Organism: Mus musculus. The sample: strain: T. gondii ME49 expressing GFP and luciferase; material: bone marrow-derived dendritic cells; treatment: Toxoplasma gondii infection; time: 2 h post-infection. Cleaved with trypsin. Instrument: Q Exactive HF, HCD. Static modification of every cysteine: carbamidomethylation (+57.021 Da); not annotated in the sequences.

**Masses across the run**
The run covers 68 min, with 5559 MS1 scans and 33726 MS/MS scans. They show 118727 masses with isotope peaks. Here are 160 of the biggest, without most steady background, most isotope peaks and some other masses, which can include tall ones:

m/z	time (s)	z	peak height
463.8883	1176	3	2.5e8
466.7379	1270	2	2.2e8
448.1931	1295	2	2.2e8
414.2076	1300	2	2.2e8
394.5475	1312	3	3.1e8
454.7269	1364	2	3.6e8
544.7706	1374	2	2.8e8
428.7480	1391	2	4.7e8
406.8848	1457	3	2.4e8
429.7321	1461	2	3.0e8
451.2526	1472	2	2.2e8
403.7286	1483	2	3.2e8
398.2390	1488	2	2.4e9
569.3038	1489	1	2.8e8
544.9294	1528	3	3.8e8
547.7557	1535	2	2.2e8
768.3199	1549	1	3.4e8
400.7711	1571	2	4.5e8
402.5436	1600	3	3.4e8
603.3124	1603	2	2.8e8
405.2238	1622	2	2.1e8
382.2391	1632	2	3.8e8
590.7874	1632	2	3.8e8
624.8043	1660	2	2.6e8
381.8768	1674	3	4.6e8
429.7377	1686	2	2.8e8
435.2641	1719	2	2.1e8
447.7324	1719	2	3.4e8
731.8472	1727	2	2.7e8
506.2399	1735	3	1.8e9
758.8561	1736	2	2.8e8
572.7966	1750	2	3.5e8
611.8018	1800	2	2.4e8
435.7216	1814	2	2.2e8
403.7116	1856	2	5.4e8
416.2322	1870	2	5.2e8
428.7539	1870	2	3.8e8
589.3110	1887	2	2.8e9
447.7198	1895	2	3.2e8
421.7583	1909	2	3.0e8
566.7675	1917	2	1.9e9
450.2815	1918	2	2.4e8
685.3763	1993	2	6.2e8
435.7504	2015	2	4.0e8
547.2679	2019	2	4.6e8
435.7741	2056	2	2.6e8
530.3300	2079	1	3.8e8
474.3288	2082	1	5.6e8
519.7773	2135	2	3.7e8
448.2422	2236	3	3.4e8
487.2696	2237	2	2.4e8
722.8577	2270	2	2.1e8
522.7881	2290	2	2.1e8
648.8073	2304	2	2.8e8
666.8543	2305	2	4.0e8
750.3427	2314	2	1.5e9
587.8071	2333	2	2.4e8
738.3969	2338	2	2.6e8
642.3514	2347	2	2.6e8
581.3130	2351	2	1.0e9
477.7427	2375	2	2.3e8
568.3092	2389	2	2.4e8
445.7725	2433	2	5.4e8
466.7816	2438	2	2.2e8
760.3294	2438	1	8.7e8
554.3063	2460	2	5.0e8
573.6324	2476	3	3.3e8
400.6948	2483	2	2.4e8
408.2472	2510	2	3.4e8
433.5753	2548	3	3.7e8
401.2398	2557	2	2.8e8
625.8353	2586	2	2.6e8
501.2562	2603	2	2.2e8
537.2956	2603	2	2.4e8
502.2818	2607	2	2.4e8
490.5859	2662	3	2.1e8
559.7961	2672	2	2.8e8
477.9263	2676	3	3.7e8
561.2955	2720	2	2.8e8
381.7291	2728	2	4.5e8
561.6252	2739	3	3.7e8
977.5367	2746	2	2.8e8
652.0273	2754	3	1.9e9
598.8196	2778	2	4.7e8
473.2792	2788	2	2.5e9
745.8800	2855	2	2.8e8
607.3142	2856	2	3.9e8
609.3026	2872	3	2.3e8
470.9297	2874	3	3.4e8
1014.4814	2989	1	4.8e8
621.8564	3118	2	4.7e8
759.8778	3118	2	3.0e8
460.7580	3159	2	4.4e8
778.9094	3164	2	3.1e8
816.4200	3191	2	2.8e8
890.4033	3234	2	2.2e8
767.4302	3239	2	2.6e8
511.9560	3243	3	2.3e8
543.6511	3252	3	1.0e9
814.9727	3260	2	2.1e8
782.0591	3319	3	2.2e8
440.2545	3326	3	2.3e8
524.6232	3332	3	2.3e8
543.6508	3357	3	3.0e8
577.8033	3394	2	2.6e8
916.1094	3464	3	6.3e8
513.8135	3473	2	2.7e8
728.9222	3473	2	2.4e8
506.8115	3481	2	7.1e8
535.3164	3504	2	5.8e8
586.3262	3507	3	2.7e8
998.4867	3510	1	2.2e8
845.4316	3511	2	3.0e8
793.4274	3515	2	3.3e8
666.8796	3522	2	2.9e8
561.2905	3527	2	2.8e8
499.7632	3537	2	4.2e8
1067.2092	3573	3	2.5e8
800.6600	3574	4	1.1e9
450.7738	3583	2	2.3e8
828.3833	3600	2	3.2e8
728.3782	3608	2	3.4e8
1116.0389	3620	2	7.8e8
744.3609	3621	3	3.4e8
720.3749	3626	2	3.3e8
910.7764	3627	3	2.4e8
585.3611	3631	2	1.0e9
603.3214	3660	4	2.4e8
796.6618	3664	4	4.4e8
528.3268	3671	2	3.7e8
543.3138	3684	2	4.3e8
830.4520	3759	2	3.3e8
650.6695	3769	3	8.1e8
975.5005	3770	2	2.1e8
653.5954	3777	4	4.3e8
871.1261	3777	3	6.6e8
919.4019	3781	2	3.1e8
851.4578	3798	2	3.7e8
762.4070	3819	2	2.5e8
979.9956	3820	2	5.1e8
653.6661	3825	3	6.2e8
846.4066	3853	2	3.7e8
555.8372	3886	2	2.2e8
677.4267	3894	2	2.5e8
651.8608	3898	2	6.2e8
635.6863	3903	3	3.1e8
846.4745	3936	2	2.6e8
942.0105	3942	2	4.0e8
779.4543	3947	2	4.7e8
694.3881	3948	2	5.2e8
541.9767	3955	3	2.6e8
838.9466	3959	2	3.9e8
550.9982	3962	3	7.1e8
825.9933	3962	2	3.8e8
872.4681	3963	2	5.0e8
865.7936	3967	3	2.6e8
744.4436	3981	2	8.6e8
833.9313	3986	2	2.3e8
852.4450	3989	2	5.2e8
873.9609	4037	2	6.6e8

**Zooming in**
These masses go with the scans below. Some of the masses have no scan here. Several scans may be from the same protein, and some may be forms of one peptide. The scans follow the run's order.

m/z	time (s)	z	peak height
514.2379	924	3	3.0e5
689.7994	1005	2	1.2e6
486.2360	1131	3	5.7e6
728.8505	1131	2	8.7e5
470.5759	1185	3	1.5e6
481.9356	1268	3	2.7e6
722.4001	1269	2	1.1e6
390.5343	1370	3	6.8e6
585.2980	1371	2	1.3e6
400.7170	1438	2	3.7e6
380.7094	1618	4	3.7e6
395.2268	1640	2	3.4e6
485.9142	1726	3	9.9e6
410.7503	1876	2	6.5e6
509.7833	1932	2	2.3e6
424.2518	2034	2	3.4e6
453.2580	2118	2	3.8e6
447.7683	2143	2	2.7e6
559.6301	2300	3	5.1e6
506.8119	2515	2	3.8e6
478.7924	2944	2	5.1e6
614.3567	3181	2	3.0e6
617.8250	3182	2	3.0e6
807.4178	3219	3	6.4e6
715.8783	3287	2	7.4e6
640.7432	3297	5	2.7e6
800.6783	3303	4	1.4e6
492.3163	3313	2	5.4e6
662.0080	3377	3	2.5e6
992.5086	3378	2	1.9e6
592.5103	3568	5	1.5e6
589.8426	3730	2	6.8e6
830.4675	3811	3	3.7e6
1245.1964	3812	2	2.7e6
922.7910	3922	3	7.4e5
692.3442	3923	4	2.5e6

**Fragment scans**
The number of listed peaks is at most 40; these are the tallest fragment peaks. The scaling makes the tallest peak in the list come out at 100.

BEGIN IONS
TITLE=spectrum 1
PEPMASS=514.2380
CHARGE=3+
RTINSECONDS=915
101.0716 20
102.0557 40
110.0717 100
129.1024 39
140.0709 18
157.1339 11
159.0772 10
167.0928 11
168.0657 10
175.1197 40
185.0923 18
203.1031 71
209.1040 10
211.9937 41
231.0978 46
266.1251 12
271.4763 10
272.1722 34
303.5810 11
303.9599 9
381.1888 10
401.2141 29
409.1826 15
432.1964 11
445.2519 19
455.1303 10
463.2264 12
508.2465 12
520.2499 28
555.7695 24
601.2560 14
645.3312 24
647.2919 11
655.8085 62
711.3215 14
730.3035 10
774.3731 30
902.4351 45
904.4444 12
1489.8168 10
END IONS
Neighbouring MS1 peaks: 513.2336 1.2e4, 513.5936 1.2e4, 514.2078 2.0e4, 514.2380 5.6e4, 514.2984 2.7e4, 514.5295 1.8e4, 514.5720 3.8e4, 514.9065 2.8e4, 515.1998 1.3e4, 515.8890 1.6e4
Ions assigned: 101.0716: imm(Q), 102.0557: imm(E), 110.0717: imm(H), 175.1197: y1, 203.1031: a2, 209.1040: AH internal, 231.0978: b2, 266.1251: HQ internal, 409.1826: AEAH internal, 445.2519: y4, 520.2499: y9++, 555.7695: y10++, 645.3312: y6, 647.2919: y12-NH3++, 655.8085: y12++, 711.3215: y13-H2O++, 774.3731: y7, 902.4351: y8
Ranked matches:
1. TEAEAHQEAEAQAR | 99%

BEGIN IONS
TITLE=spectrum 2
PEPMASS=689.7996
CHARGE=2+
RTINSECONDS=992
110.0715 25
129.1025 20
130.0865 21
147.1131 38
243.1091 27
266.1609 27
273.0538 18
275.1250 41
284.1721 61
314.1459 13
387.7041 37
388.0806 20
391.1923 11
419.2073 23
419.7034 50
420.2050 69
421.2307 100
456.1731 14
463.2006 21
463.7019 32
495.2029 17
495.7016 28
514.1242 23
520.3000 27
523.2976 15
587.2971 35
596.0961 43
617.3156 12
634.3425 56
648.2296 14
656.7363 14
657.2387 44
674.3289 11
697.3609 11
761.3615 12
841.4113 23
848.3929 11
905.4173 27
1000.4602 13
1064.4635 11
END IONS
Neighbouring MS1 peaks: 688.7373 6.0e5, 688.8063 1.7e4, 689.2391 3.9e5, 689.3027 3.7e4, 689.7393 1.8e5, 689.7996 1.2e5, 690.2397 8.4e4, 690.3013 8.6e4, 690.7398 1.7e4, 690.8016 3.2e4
Ions assigned: 419.2073: y3, 456.1731: b5-H2O, 523.2976: y5-CH4SO, 587.2971: y5, 674.3289: y6, 697.3609: y7-CH4SO, 761.3615: y7, 841.4113: y9-CH4SO, 848.3929: y8, 905.4173: y9
Ranked matches:
1. EADGTGSSSPAPM(ox)R | 90%

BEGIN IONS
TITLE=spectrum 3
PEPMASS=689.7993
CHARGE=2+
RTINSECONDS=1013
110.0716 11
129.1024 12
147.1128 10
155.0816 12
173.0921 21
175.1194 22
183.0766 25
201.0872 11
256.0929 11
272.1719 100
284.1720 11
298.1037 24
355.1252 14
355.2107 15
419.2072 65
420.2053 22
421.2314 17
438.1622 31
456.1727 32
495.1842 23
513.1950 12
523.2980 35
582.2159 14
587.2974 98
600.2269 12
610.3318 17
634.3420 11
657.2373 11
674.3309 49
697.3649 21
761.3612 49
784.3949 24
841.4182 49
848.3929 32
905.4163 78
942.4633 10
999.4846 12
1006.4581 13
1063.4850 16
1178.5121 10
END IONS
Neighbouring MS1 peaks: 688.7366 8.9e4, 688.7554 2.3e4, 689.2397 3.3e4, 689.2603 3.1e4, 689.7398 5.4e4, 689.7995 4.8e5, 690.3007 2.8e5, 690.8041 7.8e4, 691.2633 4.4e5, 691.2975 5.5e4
The same precursor as scan 2 and at about the same time. The peaks in common include that scan's y3, y5, y6, y7, y8 and y9.
Ions assigned: 173.0921: a2, 175.1194: y1, 183.0766: b2-H2O, 201.0872: b2, 298.1037: b3-H2O, 355.1252: b4-H2O, 355.2107: y3-CH4SO, 419.2072: y3, 456.1727: b5-H2O, 513.1950: b6-H2O, 523.2980: y5-CH4SO, 587.2974: y5, 600.2269: b7-H2O, 610.3318: y6-CH4SO, 674.3309: y6, 697.3649: y7-CH4SO, 761.3612: y7, 784.3949: y8-CH4SO, 841.4182: y9-CH4SO, 848.3929: y8, 905.4163: y9, 942.4633: y10-CH4SO, 999.4846: y11-CH4SO, 1006.4581: y10, 1063.4850: y11, 1178.5121: y12
Ranked matches:
1. EADGTGSSSPAPM(ox)R | 99%

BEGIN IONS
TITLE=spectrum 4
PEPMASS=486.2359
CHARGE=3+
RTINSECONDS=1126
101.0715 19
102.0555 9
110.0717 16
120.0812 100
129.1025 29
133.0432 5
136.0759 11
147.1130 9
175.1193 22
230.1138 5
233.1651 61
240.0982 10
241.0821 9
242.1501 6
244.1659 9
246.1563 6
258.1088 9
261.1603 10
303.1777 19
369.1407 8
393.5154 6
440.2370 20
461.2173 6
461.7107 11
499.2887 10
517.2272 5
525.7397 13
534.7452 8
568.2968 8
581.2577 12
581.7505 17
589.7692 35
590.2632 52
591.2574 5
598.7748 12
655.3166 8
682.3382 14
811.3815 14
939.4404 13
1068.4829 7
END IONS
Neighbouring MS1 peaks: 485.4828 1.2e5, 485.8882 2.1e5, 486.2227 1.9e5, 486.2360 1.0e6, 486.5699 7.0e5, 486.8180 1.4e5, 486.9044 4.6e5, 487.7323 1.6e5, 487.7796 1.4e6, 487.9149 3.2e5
Ions assigned: 101.0715: imm(Q), 102.0555: imm(E), 110.0717: imm(H), 120.0812: imm(F), 175.1193: y1, 230.1138: QE-CO internal, 233.1651: a2, 240.0982: QE-H2O internal, 242.1501: LQ internal, 258.1088: QE internal, 261.1603: b2, 303.1777: y2, 440.2370: y3, 461.2173: y7-H2O++, 461.7107: y7-NH3++, 525.7397: y8-H2O++, 534.7452: y8++, 568.2968: y4, 589.7692: y9-H2O++, 590.2632: y9-NH3++, 598.7748: y9++, 655.3166: y10++, 682.3382: y5, 811.3815: y6, 939.4404: y7, 1068.4829: y8
Ranked matches:
1. FLQEQENQHQR | 99%

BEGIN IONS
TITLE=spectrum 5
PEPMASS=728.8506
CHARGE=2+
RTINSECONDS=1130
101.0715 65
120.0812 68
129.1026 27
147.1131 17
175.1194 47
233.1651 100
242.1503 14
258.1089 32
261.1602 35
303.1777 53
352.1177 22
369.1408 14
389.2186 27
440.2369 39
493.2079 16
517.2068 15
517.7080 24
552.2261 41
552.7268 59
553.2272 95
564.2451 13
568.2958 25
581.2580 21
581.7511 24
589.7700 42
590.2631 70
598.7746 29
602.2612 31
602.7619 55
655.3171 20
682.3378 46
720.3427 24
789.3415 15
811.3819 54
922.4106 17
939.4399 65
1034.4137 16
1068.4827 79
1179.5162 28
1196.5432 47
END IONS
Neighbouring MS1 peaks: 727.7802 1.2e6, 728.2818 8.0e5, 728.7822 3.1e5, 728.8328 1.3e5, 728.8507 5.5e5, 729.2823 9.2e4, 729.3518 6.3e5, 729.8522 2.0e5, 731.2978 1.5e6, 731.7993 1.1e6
The same neutral mass as scan 4, in a different charge state and at about the same time. Recurring here: scan 4's y3, y4, y5, y6, y7, y8, y9++ and y10++.
Ions assigned: 101.0715: imm(Q), 120.0812: imm(F), 175.1194: y1, 233.1651: a2, 242.1503: LQ internal, 258.1089: QE internal, 261.1602: b2, 303.1777: y2, 389.2186: b3, 440.2369: y3, 568.2958: y4, 589.7700: y9-H2O++, 590.2631: y9-NH3++, 598.7746: y9++, 655.3171: y10++, 682.3378: y5, 720.3427: parent-NH3++, 811.3819: y6, 922.4106: y7-NH3, 939.4399: y7, 1068.4827: y8, 1179.5162: y9-NH3, 1196.5432: y9
Ranked matches:
1. FLQEQENQHQR | 99%

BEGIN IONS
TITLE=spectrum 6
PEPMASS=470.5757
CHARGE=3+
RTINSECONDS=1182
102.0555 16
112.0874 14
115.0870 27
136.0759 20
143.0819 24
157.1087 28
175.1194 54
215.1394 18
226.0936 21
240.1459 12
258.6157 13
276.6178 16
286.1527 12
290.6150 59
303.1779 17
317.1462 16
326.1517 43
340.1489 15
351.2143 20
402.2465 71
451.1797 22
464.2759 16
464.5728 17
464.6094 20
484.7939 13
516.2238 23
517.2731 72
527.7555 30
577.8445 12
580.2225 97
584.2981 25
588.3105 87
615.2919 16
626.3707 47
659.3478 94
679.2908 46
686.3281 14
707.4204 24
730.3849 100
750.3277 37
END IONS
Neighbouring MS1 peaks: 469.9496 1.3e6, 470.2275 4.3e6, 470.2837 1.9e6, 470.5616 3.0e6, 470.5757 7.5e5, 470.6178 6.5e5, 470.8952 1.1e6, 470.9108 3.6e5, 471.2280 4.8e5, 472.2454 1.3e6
Ions assigned: 102.0555: a1, 112.0874: imm(R-NH3), 157.1087: y1-H2O, 175.1194: y1, 215.1394: a2, 286.1527: y2-H2O, 464.5728: parent-H2O+++, 527.7555: y9++, 584.2981: y10++
Ranked matches:
1. ELLSHSADRPER | 90%
Probably mixed in: RM(ox)M(ox)EVAAADVQR, 3+, precursor 470.23. Ions: 303.1779: y2, 402.2465: y3, 451.1797: b3, 517.2731: y4, 580.2225: b4, 588.3105: y5, 659.3478: y6, 679.2908: b5, 730.3849: y7, 750.3277: b6

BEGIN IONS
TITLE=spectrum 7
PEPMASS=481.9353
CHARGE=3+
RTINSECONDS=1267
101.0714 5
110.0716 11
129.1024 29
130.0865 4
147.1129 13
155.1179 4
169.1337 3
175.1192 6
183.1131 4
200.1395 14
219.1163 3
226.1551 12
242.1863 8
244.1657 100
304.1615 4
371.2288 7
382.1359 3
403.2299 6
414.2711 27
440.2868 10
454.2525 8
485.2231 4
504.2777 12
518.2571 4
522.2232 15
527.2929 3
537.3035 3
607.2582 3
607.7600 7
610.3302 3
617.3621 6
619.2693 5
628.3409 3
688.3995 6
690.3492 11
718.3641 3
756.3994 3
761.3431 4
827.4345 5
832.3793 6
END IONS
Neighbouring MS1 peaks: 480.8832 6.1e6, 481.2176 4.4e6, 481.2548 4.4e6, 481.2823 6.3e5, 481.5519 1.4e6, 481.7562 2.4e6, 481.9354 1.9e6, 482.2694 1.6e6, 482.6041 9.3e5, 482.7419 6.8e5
Ions assigned: 101.0714: imm(Q), 129.1024: y1-H2O, 130.0865: y1-NH3, 147.1129: y1, 200.1395: y2-H2O, 504.2777: y5, 527.2929: b4, 610.3302: b5-H2O, 617.3621: y6, 628.3409: b5, 688.3995: y7, 756.3994: b6, 827.4345: b7
Ranked matches:
1. LRQETQALSAQAK | 99%
Probably mixed in: NIDEHANEDVER, 3+, precursor 480.88. Ions: 175.1192: y1, 304.1615: y2, 403.2299: y3, 518.2571: y4, 761.3431: y6, 832.3793: y7

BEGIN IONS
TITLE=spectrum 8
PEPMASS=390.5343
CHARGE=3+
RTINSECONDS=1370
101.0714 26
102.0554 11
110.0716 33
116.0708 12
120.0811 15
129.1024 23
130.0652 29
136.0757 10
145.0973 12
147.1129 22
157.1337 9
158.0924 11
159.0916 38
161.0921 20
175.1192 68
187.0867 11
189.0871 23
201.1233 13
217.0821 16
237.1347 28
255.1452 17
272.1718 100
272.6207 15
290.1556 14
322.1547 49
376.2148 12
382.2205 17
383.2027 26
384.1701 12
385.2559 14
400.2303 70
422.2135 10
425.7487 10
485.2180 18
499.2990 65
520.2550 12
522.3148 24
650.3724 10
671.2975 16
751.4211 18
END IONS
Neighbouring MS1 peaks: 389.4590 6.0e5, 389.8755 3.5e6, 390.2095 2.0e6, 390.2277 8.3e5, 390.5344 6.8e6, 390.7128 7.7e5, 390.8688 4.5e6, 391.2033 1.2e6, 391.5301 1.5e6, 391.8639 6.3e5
Ions assigned: 101.0714: imm(Q), 110.0716: imm(H), 158.0924: y1-NH3, 159.0916: imm(W), 175.1192: y1, 237.1347: b2, 255.1452: y2-NH3, 272.1718: y2, 382.2205: y3-H2O, 383.2027: y3-NH3, 384.1701: b3, 400.2303: y3, 485.2180: b4, 499.2990: y4, 671.2975: b5
Ranked matches:
1. VHM(ox)TWVQPR | 99%

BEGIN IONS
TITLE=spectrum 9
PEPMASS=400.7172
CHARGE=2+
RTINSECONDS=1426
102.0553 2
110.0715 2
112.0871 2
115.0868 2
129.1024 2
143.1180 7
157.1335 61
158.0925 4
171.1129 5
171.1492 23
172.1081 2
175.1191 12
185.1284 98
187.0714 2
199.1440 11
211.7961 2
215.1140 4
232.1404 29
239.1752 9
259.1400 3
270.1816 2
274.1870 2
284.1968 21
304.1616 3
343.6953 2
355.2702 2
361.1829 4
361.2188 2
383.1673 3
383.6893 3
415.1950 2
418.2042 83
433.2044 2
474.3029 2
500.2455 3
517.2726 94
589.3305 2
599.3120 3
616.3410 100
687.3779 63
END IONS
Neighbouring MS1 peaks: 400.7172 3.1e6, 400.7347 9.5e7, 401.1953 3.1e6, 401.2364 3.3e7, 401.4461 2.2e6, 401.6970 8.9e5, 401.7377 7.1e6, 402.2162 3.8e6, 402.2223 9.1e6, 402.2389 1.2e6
Ions assigned: 112.0871: imm(R-NH3), 158.0925: y1-NH3, 175.1191: y1, 274.1870: y2, 343.6953: y6++, 361.2188: y3, 474.3029: y4, 589.3305: y5
Ranked matches:
1. NPDLSVR | 90%

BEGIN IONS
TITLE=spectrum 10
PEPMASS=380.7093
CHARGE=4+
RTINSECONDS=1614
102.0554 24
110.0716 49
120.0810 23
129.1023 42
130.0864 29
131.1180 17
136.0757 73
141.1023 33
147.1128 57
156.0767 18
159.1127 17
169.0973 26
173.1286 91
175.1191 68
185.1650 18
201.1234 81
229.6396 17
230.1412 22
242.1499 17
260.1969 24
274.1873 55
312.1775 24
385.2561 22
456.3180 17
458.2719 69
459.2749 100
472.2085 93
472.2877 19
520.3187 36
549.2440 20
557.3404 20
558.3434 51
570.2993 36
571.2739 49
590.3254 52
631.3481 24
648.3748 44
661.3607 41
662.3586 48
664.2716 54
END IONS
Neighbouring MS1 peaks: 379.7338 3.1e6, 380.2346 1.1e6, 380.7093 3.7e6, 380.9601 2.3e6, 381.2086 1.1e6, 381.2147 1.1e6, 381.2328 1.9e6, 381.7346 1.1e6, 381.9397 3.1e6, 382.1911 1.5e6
Ions assigned: 102.0554: imm(E), 110.0716: imm(H), 175.1191: y1, 312.1775: y2, 472.2085: y3, 571.2739: y4
Ranked matches:
1. KLHASVEALVCHR | 90%

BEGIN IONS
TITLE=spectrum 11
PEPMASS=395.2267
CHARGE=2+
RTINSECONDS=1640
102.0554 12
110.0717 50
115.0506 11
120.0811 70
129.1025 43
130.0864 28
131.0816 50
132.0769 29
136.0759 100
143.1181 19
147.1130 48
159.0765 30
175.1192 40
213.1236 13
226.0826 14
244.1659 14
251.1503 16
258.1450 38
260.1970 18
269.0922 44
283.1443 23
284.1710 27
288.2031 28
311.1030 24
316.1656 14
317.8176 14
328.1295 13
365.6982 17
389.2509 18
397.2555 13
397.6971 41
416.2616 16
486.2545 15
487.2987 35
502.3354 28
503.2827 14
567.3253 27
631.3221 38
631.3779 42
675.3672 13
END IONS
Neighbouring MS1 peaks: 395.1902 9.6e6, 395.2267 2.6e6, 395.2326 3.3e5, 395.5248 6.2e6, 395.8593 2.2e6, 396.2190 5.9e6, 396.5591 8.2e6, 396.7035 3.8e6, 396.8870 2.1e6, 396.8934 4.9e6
Ions assigned: 102.0554: imm(E), 131.0816: a2, 159.0765: b2, 175.1192: y1, 288.2031: y2, 389.2509: y3, 502.3354: y4, 631.3779: y5
Ranked matches:
1. SAELTLR | 99%

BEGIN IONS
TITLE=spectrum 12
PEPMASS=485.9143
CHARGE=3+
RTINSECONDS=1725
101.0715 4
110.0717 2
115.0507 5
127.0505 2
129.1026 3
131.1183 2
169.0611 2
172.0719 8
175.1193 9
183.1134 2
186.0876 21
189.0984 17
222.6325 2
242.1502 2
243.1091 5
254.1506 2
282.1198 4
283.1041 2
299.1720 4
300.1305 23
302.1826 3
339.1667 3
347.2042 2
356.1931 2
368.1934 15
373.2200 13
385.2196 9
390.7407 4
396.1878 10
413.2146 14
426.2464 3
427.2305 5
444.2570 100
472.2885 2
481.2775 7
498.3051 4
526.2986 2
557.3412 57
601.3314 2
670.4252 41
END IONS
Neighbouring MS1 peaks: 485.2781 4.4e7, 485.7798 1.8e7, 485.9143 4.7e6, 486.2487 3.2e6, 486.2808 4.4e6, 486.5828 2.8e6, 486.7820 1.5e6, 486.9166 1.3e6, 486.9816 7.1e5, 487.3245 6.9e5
Ions assigned: 101.0715: imm(Q), 110.0717: imm(H), 175.1193: y1, 242.1502: b2, 356.1931: y3-NH3, 373.2200: y3, 472.2885: y4, 601.3314: y5
Ranked matches:
1. LQTHDIM(ox)EVPTR | 90%
Probably mixed in: GGGQIIPTAR, 2+, precursor 485.28. Ions: 115.0507: b2, 172.0719: b3, 300.1305: b4, 347.2042: y3, 413.2146: b5, 444.2570: y4, 526.2986: b6, 557.3412: y5, 670.4252: y6

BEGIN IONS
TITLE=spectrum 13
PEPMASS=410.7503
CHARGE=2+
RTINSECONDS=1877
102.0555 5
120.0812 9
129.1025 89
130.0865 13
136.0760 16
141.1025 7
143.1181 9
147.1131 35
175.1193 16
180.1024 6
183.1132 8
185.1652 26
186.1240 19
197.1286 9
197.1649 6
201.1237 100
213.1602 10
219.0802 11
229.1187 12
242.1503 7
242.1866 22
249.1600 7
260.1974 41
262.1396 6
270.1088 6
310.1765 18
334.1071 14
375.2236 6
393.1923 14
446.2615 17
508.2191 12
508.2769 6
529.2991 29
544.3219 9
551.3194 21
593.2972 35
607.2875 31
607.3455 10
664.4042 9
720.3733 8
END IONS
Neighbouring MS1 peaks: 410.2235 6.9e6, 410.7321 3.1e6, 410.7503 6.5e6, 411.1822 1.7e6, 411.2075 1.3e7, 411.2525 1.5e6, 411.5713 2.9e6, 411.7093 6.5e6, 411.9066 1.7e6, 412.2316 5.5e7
Ions assigned: 120.0812: imm(F), 129.1025: y1-H2O, 130.0865: y1-NH3, 147.1131: y1, 242.1866: y2-H2O, 260.1974: y2, 375.2236: y3
Ranked matches:
1. KFGLDLK | 55%
2. LVGQLYK | 5%
The evidence is split between these peptides.

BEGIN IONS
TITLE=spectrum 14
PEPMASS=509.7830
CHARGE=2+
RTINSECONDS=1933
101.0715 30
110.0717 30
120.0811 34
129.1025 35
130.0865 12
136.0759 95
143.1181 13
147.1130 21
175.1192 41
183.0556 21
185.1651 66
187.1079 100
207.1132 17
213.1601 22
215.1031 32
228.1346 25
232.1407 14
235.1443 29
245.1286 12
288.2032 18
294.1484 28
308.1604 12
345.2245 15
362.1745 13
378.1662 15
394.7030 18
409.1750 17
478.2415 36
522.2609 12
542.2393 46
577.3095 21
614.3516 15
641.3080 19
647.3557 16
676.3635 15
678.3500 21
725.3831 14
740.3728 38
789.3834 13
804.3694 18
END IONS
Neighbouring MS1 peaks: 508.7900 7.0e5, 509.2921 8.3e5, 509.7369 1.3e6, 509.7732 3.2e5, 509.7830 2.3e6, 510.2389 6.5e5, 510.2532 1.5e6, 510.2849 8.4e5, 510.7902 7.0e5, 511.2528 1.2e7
Ions assigned: 101.0715: imm(Q), 129.1025: y1-H2O, 130.0865: y1-NH3, 147.1130: y1, 185.1651: a2, 213.1601: b2, 294.1484: y2, 394.7030: y7-H2O++, 409.1750: y3, 522.2609: y4, 614.3516: y6-CH4SO, 678.3500: y6, 789.3834: y7-NH3
Ranked matches:
1. VLQGVIDM(ox)K | 99%
Probably mixed in: DVYVYGM(ox)R, 2+, precursor 509.74. Ions: 175.1192: y1, 215.1031: b2, 378.1662: b3, 542.2393: y4, 641.3080: y5, 804.3694: y6

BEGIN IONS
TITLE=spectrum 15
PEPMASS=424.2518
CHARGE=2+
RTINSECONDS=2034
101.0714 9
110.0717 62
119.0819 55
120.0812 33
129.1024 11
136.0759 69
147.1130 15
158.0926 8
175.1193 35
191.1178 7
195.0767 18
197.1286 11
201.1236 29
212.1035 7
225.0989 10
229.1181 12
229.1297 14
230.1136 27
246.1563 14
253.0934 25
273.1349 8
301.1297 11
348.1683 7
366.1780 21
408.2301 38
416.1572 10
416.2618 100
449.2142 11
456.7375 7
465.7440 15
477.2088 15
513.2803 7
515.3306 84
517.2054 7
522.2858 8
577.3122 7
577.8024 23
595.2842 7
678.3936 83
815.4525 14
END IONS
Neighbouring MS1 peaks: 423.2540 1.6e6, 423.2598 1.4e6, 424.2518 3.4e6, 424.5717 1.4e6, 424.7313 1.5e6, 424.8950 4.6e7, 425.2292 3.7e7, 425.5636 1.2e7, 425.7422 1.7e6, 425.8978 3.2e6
Ions assigned: 129.1024: y1-H2O, 147.1130: y1, 201.1236: a2, 229.1181: b2
Ranked matches:
1. VELLVM(ox)K | 50%
2. KRM(ox)AVAR | 5%
The evidence is split between these peptides.

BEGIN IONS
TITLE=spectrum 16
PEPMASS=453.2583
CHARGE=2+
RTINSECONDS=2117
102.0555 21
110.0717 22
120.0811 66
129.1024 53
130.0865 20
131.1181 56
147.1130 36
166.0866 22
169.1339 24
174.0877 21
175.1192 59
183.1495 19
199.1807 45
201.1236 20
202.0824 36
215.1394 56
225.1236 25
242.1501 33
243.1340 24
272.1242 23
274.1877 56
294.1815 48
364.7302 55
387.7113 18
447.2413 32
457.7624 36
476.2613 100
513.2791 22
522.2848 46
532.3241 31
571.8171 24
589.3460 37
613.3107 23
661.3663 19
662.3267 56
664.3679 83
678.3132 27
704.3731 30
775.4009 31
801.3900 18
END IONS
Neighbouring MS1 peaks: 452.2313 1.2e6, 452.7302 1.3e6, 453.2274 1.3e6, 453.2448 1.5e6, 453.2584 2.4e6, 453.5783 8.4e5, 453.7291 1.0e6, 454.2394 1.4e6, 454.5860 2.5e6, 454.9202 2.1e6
Ions assigned: 102.0555: imm(E), 120.0811: imm(F), 129.1024: y1-H2O, 130.0865: y1-NH3, 147.1130: y1, 225.1236: b2-NH3, 242.1501: b2, 272.1242: AAE internal, 294.1815: y2, 387.7113: y7-H2O++, 664.3679: y6, 775.4009: y7-NH3
Ranked matches:
1. LQAAEVFK | 99%

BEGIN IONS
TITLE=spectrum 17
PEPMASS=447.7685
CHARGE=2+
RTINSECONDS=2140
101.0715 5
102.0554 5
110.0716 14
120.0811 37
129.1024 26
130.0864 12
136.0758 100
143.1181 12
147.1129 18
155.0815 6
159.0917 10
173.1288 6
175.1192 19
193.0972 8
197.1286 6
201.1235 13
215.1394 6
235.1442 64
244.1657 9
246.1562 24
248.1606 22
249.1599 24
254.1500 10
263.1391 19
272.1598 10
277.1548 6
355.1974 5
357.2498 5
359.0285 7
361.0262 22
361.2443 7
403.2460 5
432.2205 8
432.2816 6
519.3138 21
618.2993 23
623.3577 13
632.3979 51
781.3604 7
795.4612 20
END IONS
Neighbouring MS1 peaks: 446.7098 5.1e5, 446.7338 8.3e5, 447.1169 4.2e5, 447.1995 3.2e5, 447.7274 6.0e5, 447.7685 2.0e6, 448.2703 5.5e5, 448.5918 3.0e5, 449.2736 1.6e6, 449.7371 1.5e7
Ions assigned: 129.1024: y1-H2O, 130.0864: y1-NH3, 136.0758: imm(Y), 147.1129: y1, 173.1288: LS-CO internal, 197.1286: IT-H2O internal, 201.1235: LS internal, 215.1394: IT internal, 235.1442: a2, 248.1606: y2, 249.1599: YL-CO internal, 254.1500: LSA-H2O internal, 263.1391: b2, 272.1598: LSA internal, 277.1548: YL internal, 361.2443: y3, 432.2816: y4, 519.3138: y5, 632.3979: y6, 795.4612: y7
Ranked matches:
1. VYLSAITK | 99%

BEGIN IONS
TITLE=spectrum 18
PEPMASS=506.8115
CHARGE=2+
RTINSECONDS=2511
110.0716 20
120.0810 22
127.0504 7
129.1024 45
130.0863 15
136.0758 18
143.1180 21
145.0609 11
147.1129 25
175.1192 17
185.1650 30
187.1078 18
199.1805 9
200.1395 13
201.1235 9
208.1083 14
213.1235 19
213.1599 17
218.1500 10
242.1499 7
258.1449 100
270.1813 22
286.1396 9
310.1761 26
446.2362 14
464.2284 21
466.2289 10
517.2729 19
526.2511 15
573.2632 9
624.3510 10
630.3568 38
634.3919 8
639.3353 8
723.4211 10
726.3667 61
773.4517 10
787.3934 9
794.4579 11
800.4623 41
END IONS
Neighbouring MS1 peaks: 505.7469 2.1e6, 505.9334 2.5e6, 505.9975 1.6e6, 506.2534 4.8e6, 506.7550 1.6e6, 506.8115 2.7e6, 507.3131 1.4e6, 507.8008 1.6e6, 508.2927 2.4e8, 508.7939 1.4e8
Ions assigned: 175.1192: y1, 185.1650: a2, 213.1599: b2, 270.1813: b3, 446.2362: y4, 517.2729: y5, 630.3568: y6, 800.4623: y8
Ranked matches:
1. VLGIIAPSSR | 99%

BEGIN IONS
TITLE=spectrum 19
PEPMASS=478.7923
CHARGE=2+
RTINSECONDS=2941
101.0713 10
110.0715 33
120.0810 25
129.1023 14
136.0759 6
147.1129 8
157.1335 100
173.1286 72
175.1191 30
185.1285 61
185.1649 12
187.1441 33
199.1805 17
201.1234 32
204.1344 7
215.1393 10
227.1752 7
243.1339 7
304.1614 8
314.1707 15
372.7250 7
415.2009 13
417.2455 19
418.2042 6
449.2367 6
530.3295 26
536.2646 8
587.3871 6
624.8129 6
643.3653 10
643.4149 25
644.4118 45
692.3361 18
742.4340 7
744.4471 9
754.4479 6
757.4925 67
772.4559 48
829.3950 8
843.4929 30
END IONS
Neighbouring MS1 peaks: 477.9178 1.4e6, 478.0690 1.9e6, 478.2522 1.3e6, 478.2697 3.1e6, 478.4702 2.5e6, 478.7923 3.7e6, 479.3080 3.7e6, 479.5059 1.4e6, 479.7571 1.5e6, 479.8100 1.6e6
Ions assigned: 157.1335: a2, 175.1191: y1, 185.1285: b2, 199.1805: LL-CO internal, 215.1393: EL-CO internal, 227.1752: LL internal, 243.1339: EL internal, 304.1614: y2, 314.1707: b3, 417.2455: y3, 530.3295: y4, 643.4149: y5, 754.4479: y6-H2O, 772.4559: y6, 843.4929: y7
Ranked matches:
1. LAELLLER | 99%

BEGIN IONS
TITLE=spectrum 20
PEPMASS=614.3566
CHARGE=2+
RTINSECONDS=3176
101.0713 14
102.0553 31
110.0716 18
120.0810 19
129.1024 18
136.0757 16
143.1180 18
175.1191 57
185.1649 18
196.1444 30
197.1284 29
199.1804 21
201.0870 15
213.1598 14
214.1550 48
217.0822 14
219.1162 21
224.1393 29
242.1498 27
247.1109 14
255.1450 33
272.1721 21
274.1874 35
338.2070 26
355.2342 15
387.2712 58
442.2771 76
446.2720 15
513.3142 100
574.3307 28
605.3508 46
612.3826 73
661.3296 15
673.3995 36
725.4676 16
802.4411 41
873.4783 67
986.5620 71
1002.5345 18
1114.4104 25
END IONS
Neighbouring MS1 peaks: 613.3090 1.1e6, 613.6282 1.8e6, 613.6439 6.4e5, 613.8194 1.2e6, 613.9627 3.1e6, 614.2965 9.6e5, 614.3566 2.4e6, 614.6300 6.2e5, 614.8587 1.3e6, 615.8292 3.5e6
Ions assigned: 101.0713: a1, 102.0553: imm(E), 175.1191: y1, 201.0870: AE internal, 214.1550: a2, 224.1393: b2-H2O, 242.1498: b2, 338.2070: b3-NH3, 355.2342: b3, 446.2720: y4, 574.3307: y5, 605.3508: parent-H2O++, 673.3995: y6, 802.4411: y7, 873.4783: y8, 986.5620: y9
Ranked matches:
1. QLLAEVQALSR | 99%

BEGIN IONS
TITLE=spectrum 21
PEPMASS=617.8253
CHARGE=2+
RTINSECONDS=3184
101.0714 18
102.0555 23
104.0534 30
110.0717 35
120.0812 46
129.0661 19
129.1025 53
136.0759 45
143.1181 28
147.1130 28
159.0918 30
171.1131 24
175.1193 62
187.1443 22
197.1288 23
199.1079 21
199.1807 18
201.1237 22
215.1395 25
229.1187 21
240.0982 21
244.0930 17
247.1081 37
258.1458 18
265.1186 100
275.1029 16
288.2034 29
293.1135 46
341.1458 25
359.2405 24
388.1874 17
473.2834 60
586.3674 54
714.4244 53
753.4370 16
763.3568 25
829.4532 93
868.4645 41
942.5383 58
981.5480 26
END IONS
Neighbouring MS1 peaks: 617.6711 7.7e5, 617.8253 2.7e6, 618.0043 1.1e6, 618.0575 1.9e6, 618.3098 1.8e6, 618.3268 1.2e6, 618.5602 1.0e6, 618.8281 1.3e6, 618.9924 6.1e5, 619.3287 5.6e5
Ions assigned: 101.0714: imm(Q), 102.0555: a1, 136.0759: imm(Y), 175.1193: y1, 201.1237: LD-CO internal, 229.1187: LD internal, 244.0930: DQ internal, 265.1186: a2, 275.1029: b2-H2O, 288.2034: y2, 293.1135: b2, 359.2405: y3, 388.1874: b3-H2O, 473.2834: y4, 586.3674: y5, 714.4244: y6, 829.4532: y7, 942.5383: y8
Ranked matches:
1. EYLDQLNALR | 99%

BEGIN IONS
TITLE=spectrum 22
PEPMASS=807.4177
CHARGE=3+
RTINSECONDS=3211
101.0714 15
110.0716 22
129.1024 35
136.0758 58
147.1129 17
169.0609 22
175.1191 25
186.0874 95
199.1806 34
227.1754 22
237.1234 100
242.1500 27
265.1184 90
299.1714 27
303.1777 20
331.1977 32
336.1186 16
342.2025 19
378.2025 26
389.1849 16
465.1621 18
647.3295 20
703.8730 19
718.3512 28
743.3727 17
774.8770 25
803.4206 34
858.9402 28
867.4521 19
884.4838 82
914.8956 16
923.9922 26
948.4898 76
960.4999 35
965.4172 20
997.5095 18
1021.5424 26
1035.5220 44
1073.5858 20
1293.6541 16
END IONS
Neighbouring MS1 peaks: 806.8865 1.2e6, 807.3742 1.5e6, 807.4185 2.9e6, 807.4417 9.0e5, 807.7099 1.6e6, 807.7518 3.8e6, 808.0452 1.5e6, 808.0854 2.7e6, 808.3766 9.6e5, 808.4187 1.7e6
Ions assigned: 101.0714: imm(Q), 110.0716: imm(H), 169.0609: b2-NH3, 175.1191: y1, 186.0874: b2, 299.1714: b3, 303.1777: y2, 389.1849: LQM(ox) internal, 647.3295: y11++, 703.8730: y12++, 803.4206: y14++, 858.9402: y15-NH3++, 867.4521: y15++, 884.4838: y7, 923.9922: y16++, 997.5095: y17++, 1021.5424: y8, 1293.6541: y11
Ranked matches:
1. GQLQM(ox)LQAQLGSQHPLLEEQR | 99%
Probably mixed in: LLDAQLSTGGIVDPSK, 2+, precursor 807.44. Ions: 147.1129: y1, 227.1754: b2, 331.1977: y3, 342.2025: b3, 960.4999: y10, 1073.5858: y11

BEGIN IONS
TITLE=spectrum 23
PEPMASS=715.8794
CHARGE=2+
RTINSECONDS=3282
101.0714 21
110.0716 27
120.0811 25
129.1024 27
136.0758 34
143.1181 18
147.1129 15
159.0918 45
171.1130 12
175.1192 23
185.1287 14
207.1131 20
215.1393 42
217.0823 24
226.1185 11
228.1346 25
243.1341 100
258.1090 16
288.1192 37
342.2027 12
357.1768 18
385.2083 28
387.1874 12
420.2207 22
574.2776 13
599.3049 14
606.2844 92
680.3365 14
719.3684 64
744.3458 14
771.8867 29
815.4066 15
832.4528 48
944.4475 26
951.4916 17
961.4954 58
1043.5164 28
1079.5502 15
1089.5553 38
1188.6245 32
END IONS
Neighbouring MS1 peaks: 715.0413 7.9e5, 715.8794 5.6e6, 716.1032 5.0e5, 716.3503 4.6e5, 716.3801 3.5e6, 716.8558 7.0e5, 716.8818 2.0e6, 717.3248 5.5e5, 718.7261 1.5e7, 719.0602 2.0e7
Ions assigned: 101.0714: imm(Q), 143.1181: LG-CO internal, 171.1130: LG internal, 175.1192: y1, 215.1393: a2, 228.1346: VQ internal, 243.1341: b2, 258.1090: QE internal, 288.1192: GET internal, 342.2027: b3, 357.1768: EVQ internal, 420.2207: y4, 599.3049: b5, 606.2844: y6, 719.3684: y7, 832.4528: y8, 961.4954: y9, 1089.5553: y10, 1188.6245: y11
Ranked matches:
1. IEVQELLGETGSR | 99%

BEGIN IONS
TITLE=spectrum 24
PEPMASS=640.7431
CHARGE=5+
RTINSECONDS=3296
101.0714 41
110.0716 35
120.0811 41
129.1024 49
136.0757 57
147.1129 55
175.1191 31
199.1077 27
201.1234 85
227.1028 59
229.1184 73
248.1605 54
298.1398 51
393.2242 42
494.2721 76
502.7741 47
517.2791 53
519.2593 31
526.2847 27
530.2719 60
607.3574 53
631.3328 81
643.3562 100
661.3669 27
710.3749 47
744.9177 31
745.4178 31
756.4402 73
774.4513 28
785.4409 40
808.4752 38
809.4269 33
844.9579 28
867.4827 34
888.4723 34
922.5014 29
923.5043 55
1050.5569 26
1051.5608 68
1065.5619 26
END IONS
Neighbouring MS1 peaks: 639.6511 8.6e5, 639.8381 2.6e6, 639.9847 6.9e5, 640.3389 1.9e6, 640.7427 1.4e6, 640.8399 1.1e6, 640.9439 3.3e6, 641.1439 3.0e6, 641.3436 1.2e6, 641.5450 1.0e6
Ions assigned: 101.0714: imm(Q), 110.0716: imm(H), 129.1024: y1-H2O, 147.1129: y1, 199.1077: a2, 201.1234: y2-NH3, 227.1028: b2, 298.1398: b3, 530.2719: b5-H2O, 643.3562: b6-H2O, 661.3669: b6, 710.3749: y21+++, 744.9177: y14++, 745.4178: y14++ iso1, 756.4402: b7-H2O, 774.4513: b7, 844.9579: y16++, 888.4723: y17++, 922.5014: y27+++
Ranked matches:
1. EPAHLLLPEAPANASAEGVSHHLALQLTNAK | 90%
Probably mixed in: VEQDSLLTAFR, 2+, precursor 639.84. Ions: 175.1191: y1, 229.1184: b2, 393.2242: y3, 494.2721: y4, 607.3574: y5, 1050.5569: y9

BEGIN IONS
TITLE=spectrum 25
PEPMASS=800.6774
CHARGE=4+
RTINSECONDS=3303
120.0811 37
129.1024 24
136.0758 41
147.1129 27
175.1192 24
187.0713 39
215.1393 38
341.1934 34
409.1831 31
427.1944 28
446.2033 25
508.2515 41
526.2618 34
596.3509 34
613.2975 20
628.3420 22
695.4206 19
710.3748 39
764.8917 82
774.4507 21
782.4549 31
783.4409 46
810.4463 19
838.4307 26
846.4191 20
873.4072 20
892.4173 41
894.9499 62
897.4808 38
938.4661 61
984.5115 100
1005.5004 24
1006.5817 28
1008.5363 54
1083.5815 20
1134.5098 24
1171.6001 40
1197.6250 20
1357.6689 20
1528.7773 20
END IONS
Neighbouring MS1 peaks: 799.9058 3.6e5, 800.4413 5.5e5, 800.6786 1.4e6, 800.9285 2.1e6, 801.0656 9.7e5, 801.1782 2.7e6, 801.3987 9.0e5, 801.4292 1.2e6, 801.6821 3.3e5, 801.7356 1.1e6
The same neutral mass as scan 24, at another charge and at about the same time. The peaks in common include that scan's b7, y1 and y21+++.
Ions assigned: 129.1024: y1-H2O, 147.1129: y1, 710.3748: y21+++, 774.4507: b7, 1171.6001: b23++
Ranked matches:
1. EPAHLLLPEAPANASAEGVSHHLALQLTNAK | 60%

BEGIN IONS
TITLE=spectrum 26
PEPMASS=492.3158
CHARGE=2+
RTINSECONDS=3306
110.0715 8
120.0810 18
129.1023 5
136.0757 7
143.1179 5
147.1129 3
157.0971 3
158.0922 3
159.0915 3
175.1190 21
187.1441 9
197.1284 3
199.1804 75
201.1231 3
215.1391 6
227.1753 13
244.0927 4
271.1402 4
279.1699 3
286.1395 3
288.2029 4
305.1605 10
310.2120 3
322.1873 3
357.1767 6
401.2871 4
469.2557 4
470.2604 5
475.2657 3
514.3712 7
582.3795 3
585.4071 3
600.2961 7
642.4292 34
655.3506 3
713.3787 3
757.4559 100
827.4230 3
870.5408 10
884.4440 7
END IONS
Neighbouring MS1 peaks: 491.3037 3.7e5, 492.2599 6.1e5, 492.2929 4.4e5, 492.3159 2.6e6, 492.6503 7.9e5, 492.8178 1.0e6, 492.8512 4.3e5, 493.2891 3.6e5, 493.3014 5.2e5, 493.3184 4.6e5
Ions assigned: 158.0922: y1-NH3, 175.1190: y1, 199.1804: a2, 227.1753: b2, 244.0927: DGA internal, 286.1395: IDG internal, 288.2029: y2, 357.1767: IDGA internal, 401.2871: y3, 470.2604: b5, 514.3712: y4, 585.4071: y5, 642.4292: y6, 757.4559: y7, 870.5408: y8
Ranked matches:
1. LIDGALLLR | 99%

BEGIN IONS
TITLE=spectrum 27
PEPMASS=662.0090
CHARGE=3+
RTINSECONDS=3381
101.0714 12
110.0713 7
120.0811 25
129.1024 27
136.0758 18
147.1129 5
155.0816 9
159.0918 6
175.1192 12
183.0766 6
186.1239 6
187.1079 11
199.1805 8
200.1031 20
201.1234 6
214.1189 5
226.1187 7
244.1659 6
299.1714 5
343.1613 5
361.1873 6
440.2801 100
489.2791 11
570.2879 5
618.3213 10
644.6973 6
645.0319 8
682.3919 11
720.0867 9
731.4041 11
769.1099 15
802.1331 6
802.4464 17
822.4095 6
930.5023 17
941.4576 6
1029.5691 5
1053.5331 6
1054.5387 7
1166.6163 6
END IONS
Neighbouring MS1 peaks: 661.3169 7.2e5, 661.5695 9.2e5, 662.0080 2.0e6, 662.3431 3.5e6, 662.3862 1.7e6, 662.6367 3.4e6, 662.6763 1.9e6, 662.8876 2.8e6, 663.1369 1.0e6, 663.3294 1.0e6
Ions assigned: 101.0714: imm(Q), 175.1192: y1, 183.0766: b2-NH3, 200.1031: b2, 299.1714: b3, 489.2791: y4, 570.2879: b6, 618.3213: y5, 731.4041: y6, 802.4464: y7, 930.5023: y8, 1029.5691: y9
Ranked matches:
1. AQVEAAEQQVQALESQVR | 99%

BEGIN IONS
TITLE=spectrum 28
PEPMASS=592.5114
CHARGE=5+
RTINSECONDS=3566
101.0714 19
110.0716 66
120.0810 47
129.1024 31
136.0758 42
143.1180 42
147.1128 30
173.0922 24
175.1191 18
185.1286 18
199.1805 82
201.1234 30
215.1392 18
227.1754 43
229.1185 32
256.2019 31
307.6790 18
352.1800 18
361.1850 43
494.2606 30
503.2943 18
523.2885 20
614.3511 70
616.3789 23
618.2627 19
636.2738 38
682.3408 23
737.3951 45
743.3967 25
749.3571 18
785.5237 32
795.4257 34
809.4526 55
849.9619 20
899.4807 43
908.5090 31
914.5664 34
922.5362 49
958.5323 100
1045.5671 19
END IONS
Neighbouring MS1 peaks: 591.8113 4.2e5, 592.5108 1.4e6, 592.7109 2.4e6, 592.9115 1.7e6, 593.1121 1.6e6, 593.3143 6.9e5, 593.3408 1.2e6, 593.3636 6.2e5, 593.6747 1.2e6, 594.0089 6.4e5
Ions assigned: 101.0714: imm(Q), 110.0716: imm(H), 120.0810: imm(F), 129.1024: y1-H2O, 136.0758: imm(Y), 147.1128: y1, 494.2606: y4, 523.2885: y9++, 618.2627: b6-H2O, 636.2738: b6, 682.3408: y6, 737.3951: y20+++, 749.3571: b7, 795.4257: y7, 849.9619: y16++, 908.5090: y8, 1045.5671: y9
Ranked matches:
1. GPDHQTILFNHGAVQNIAHLLTSPSYK | 90%
Probably mixed in: EIRPALELLEPIEQK, 3+, precursor 593.34. Ions: 614.3511: y5, 743.3967: y6, 809.4526: b7, 922.5362: b8

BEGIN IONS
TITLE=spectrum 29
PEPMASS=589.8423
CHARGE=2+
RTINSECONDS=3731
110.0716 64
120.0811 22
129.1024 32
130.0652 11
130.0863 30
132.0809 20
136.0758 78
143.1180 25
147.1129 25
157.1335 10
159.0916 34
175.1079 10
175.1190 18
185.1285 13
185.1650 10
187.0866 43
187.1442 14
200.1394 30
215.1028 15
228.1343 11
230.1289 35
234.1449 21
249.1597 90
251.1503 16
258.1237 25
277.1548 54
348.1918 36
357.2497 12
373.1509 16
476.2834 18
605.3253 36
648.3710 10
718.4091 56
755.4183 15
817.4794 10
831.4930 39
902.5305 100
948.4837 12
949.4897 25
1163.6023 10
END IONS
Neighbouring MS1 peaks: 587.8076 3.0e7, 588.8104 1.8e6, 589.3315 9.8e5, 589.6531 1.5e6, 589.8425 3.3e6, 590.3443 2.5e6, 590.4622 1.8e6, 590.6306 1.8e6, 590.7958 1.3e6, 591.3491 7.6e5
Ions assigned: 136.0758: imm(Y), 157.1335: LA-CO internal, 175.1190: y1, 185.1285: LA internal, 249.1597: a2, 277.1548: b2, 348.1918: b3, 476.2834: y4, 605.3253: y5, 718.4091: y6, 831.4930: y7, 902.5305: y8
Ranked matches:
1. YLALLETLSR | 99%

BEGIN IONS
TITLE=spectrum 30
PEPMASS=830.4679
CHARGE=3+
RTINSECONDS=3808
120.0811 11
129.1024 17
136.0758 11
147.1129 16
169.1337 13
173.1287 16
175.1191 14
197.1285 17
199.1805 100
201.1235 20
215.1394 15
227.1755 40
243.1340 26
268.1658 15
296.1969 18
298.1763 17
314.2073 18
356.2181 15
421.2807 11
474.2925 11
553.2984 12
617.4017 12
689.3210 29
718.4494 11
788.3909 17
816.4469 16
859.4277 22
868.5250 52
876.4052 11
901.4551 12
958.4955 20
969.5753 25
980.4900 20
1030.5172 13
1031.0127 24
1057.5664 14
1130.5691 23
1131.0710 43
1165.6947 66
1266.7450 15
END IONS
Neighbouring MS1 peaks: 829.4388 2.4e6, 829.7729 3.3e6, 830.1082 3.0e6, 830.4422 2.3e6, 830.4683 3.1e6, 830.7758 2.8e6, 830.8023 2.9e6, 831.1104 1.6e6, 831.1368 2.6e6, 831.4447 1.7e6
Ions assigned: 175.1191: y1, 215.1394: a2, 243.1340: b2, 268.1658: PAV internal, 296.1969: ILS-H2O internal, 298.1763: VTP internal, 314.2073: ILS internal, 356.2181: b3, 553.2984: PSPAVT internal, 868.5250: y8, 969.5753: y9, 1165.6947: y11, 1266.7450: y12
Ranked matches:
1. ELILSSEPSPAVTPVTPTTLIAPR | 90%

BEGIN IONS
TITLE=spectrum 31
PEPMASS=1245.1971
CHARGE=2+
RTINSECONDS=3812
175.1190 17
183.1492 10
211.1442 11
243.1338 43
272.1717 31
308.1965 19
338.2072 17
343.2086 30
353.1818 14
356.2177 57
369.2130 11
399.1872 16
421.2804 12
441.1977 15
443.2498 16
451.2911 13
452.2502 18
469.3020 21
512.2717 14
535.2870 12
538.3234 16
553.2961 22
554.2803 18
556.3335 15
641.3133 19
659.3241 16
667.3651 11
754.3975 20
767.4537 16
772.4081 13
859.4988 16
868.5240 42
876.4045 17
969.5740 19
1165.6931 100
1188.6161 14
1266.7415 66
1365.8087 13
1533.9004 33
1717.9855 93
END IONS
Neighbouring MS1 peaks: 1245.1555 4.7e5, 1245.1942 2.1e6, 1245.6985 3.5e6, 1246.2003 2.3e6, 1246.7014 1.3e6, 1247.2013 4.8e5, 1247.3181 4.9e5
Same neutral mass as scan 30, at another charge and at about the same time. Shared peaks include that scan's b2, b3, y1, y8, y9, y11 and y12.
Ions assigned: 175.1190: y1, 243.1338: b2, 272.1717: y2, 338.2072: b3-H2O, 343.2086: y3, 353.1818: PSPA internal, 356.2177: b3, 369.2130: PAVT internal, 451.2911: b4-H2O, 452.2502: PSPAV internal, 469.3020: b4, 538.3234: b5-H2O, 553.2961: PSPAVT internal, 556.3335: b5, 754.3975: b7-H2O, 767.4537: y15++, 772.4081: b7, 859.4988: y17++, 868.5240: y8, 969.5740: y9, 1165.6931: y11, 1266.7415: y12, 1365.8087: y13, 1533.9004: y15, 1717.9855: y17
Ranked matches:
1. ELILSSEPSPAVTPVTPTTLIAPR | 98%

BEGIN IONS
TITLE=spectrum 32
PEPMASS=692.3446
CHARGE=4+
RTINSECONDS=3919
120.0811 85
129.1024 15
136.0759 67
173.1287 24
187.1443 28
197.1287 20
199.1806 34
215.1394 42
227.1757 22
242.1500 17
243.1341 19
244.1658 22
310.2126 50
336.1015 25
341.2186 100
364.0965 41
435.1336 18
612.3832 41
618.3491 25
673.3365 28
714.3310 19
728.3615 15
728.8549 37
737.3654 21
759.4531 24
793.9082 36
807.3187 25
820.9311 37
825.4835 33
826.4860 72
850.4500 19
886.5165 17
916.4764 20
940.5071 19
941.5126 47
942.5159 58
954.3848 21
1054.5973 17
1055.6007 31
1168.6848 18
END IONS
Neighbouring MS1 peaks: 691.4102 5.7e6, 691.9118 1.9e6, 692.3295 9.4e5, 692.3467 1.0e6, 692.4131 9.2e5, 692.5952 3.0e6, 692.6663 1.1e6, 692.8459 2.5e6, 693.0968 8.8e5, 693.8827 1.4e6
Ions assigned: 120.0811: imm(F), 129.1024: y1-H2O, 244.1658: y2, 341.2186: y3, 673.3365: y12++, 728.3615: y13-H2O++, 728.8549: y13-NH3++, 737.3654: y13++, 793.9082: y14++, 807.3187: b7, 850.4500: y15++, 954.3848: b8
Ranked matches:
1. M(ox)DNSTIEFLLLQASDGIHHWTPPK | 90%

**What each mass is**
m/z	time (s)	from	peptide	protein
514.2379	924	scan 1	TEAEAHQEAEAQAR	Ccdc88b
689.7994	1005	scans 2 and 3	EADGTGSSSPAPM(ox)R	Ccdc88b
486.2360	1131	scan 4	FLQEQENQHQR	Ccdc88b
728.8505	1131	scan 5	FLQEQENQHQR	Ccdc88b
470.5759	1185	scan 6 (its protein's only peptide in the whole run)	ELLSHSADRPER	Vav2 (rests on one peptide)
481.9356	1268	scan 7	LRQETQALSAQAK	Ccdc88b
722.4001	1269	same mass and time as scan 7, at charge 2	LRQETQALSAQAK	Ccdc88b
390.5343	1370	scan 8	VHM(ox)TWVQPR	Psmd13
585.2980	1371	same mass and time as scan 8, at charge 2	VHM(ox)TWVQPR	Psmd13
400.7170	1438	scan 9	NPDLSVR	Setd3
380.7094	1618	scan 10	KLHASVEALVCHR	Snx2
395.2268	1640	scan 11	SAELTLR	Ccdc88b
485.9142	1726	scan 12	LQTHDIM(ox)EVPTR	Washc5
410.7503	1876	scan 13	KFGLDLK (uncertain)	Acaa2, if the peptide is right
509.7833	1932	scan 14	VLQGVIDM(ox)K	Armc8
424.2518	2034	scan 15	VELLVM(ox)K (uncertain)	Psmd13, if the peptide is right
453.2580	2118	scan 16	LQAAEVFK	Ccdc88b
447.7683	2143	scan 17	VYLSAITK	Washc5
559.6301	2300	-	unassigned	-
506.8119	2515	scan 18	VLGIIAPSSR	Ccdc88b
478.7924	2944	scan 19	LAELLLER	Ccdc88b
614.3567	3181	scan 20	QLLAEVQALSR	Ccdc88b
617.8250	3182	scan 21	EYLDQLNALR	Ccdc88b
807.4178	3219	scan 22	GQLQM(ox)LQAQLGSQHPLLEEQR	Ccdc88b
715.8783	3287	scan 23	IEVQELLGETGSR	Ccdc88b
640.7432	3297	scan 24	EPAHLLLPEAPANASAEGVSHHLALQLTNAK	Ccdc88b
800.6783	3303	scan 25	EPAHLLLPEAPANASAEGVSHHLALQLTNAK (uncertain)	Ccdc88b, if the peptide is right
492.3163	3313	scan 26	LIDGALLLR	Ccdc88b
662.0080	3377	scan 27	AQVEAAEQQVQALESQVR	Ccdc88b
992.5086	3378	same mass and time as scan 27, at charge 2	AQVEAAEQQVQALESQVR	Ccdc88b
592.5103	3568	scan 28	GPDHQTILFNHGAVQNIAHLLTSPSYK	Armc8
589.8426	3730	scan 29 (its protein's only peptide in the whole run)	YLALLETLSR	Slc12a9 (rests on one peptide)
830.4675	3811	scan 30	ELILSSEPSPAVTPVTPTTLIAPR	Snx2
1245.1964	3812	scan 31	ELILSSEPSPAVTPVTPTTLIAPR	Snx2
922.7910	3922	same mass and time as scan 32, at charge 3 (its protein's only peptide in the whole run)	M(ox)DNSTIEFLLLQASDGIHHWTPPK	Nudt2 (rests on one peptide)
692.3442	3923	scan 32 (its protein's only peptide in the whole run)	M(ox)DNSTIEFLLLQASDGIHHWTPPK	Nudt2 (rests on one peptide)

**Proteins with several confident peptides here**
- Scans 1, 2, 3, 4, 5, 7, 11, 16, 18, 19, 20, 21, 22, 23, 24, 26 and 27: 15 peptides of Coiled-coil domain-containing protein 88B (Ccdc88b, Q4QRL3). These scans cover residues 60-78, 231-269, 303-315, 348-355, 478-498, 619-631, 656-662, 780-793, 842-859, 910-920, 1249-1259, 1281-1290 and 1367-1380 of its 1481 residues. Scan 25 may belong here too.
- Scans 10, 30 and 31: 2 peptides of Sorting nexin-2 (Snx2, Q9CWK8). These scans cover residues 89-112 and 322-334 of its 519 residues.
- Scans 12 and 17: 2 peptides of WASH complex subunit 5 (Washc5, Q8C2E7). These scans cover residues 644-655 and 929-936 of its 1159 residues.
- Scans 14 and 28: 2 peptides of Armadillo repeat-containing protein 8 (Armc8, Q9DBR3). These scans cover residues 36-44 and 177-203 of its 673 residues.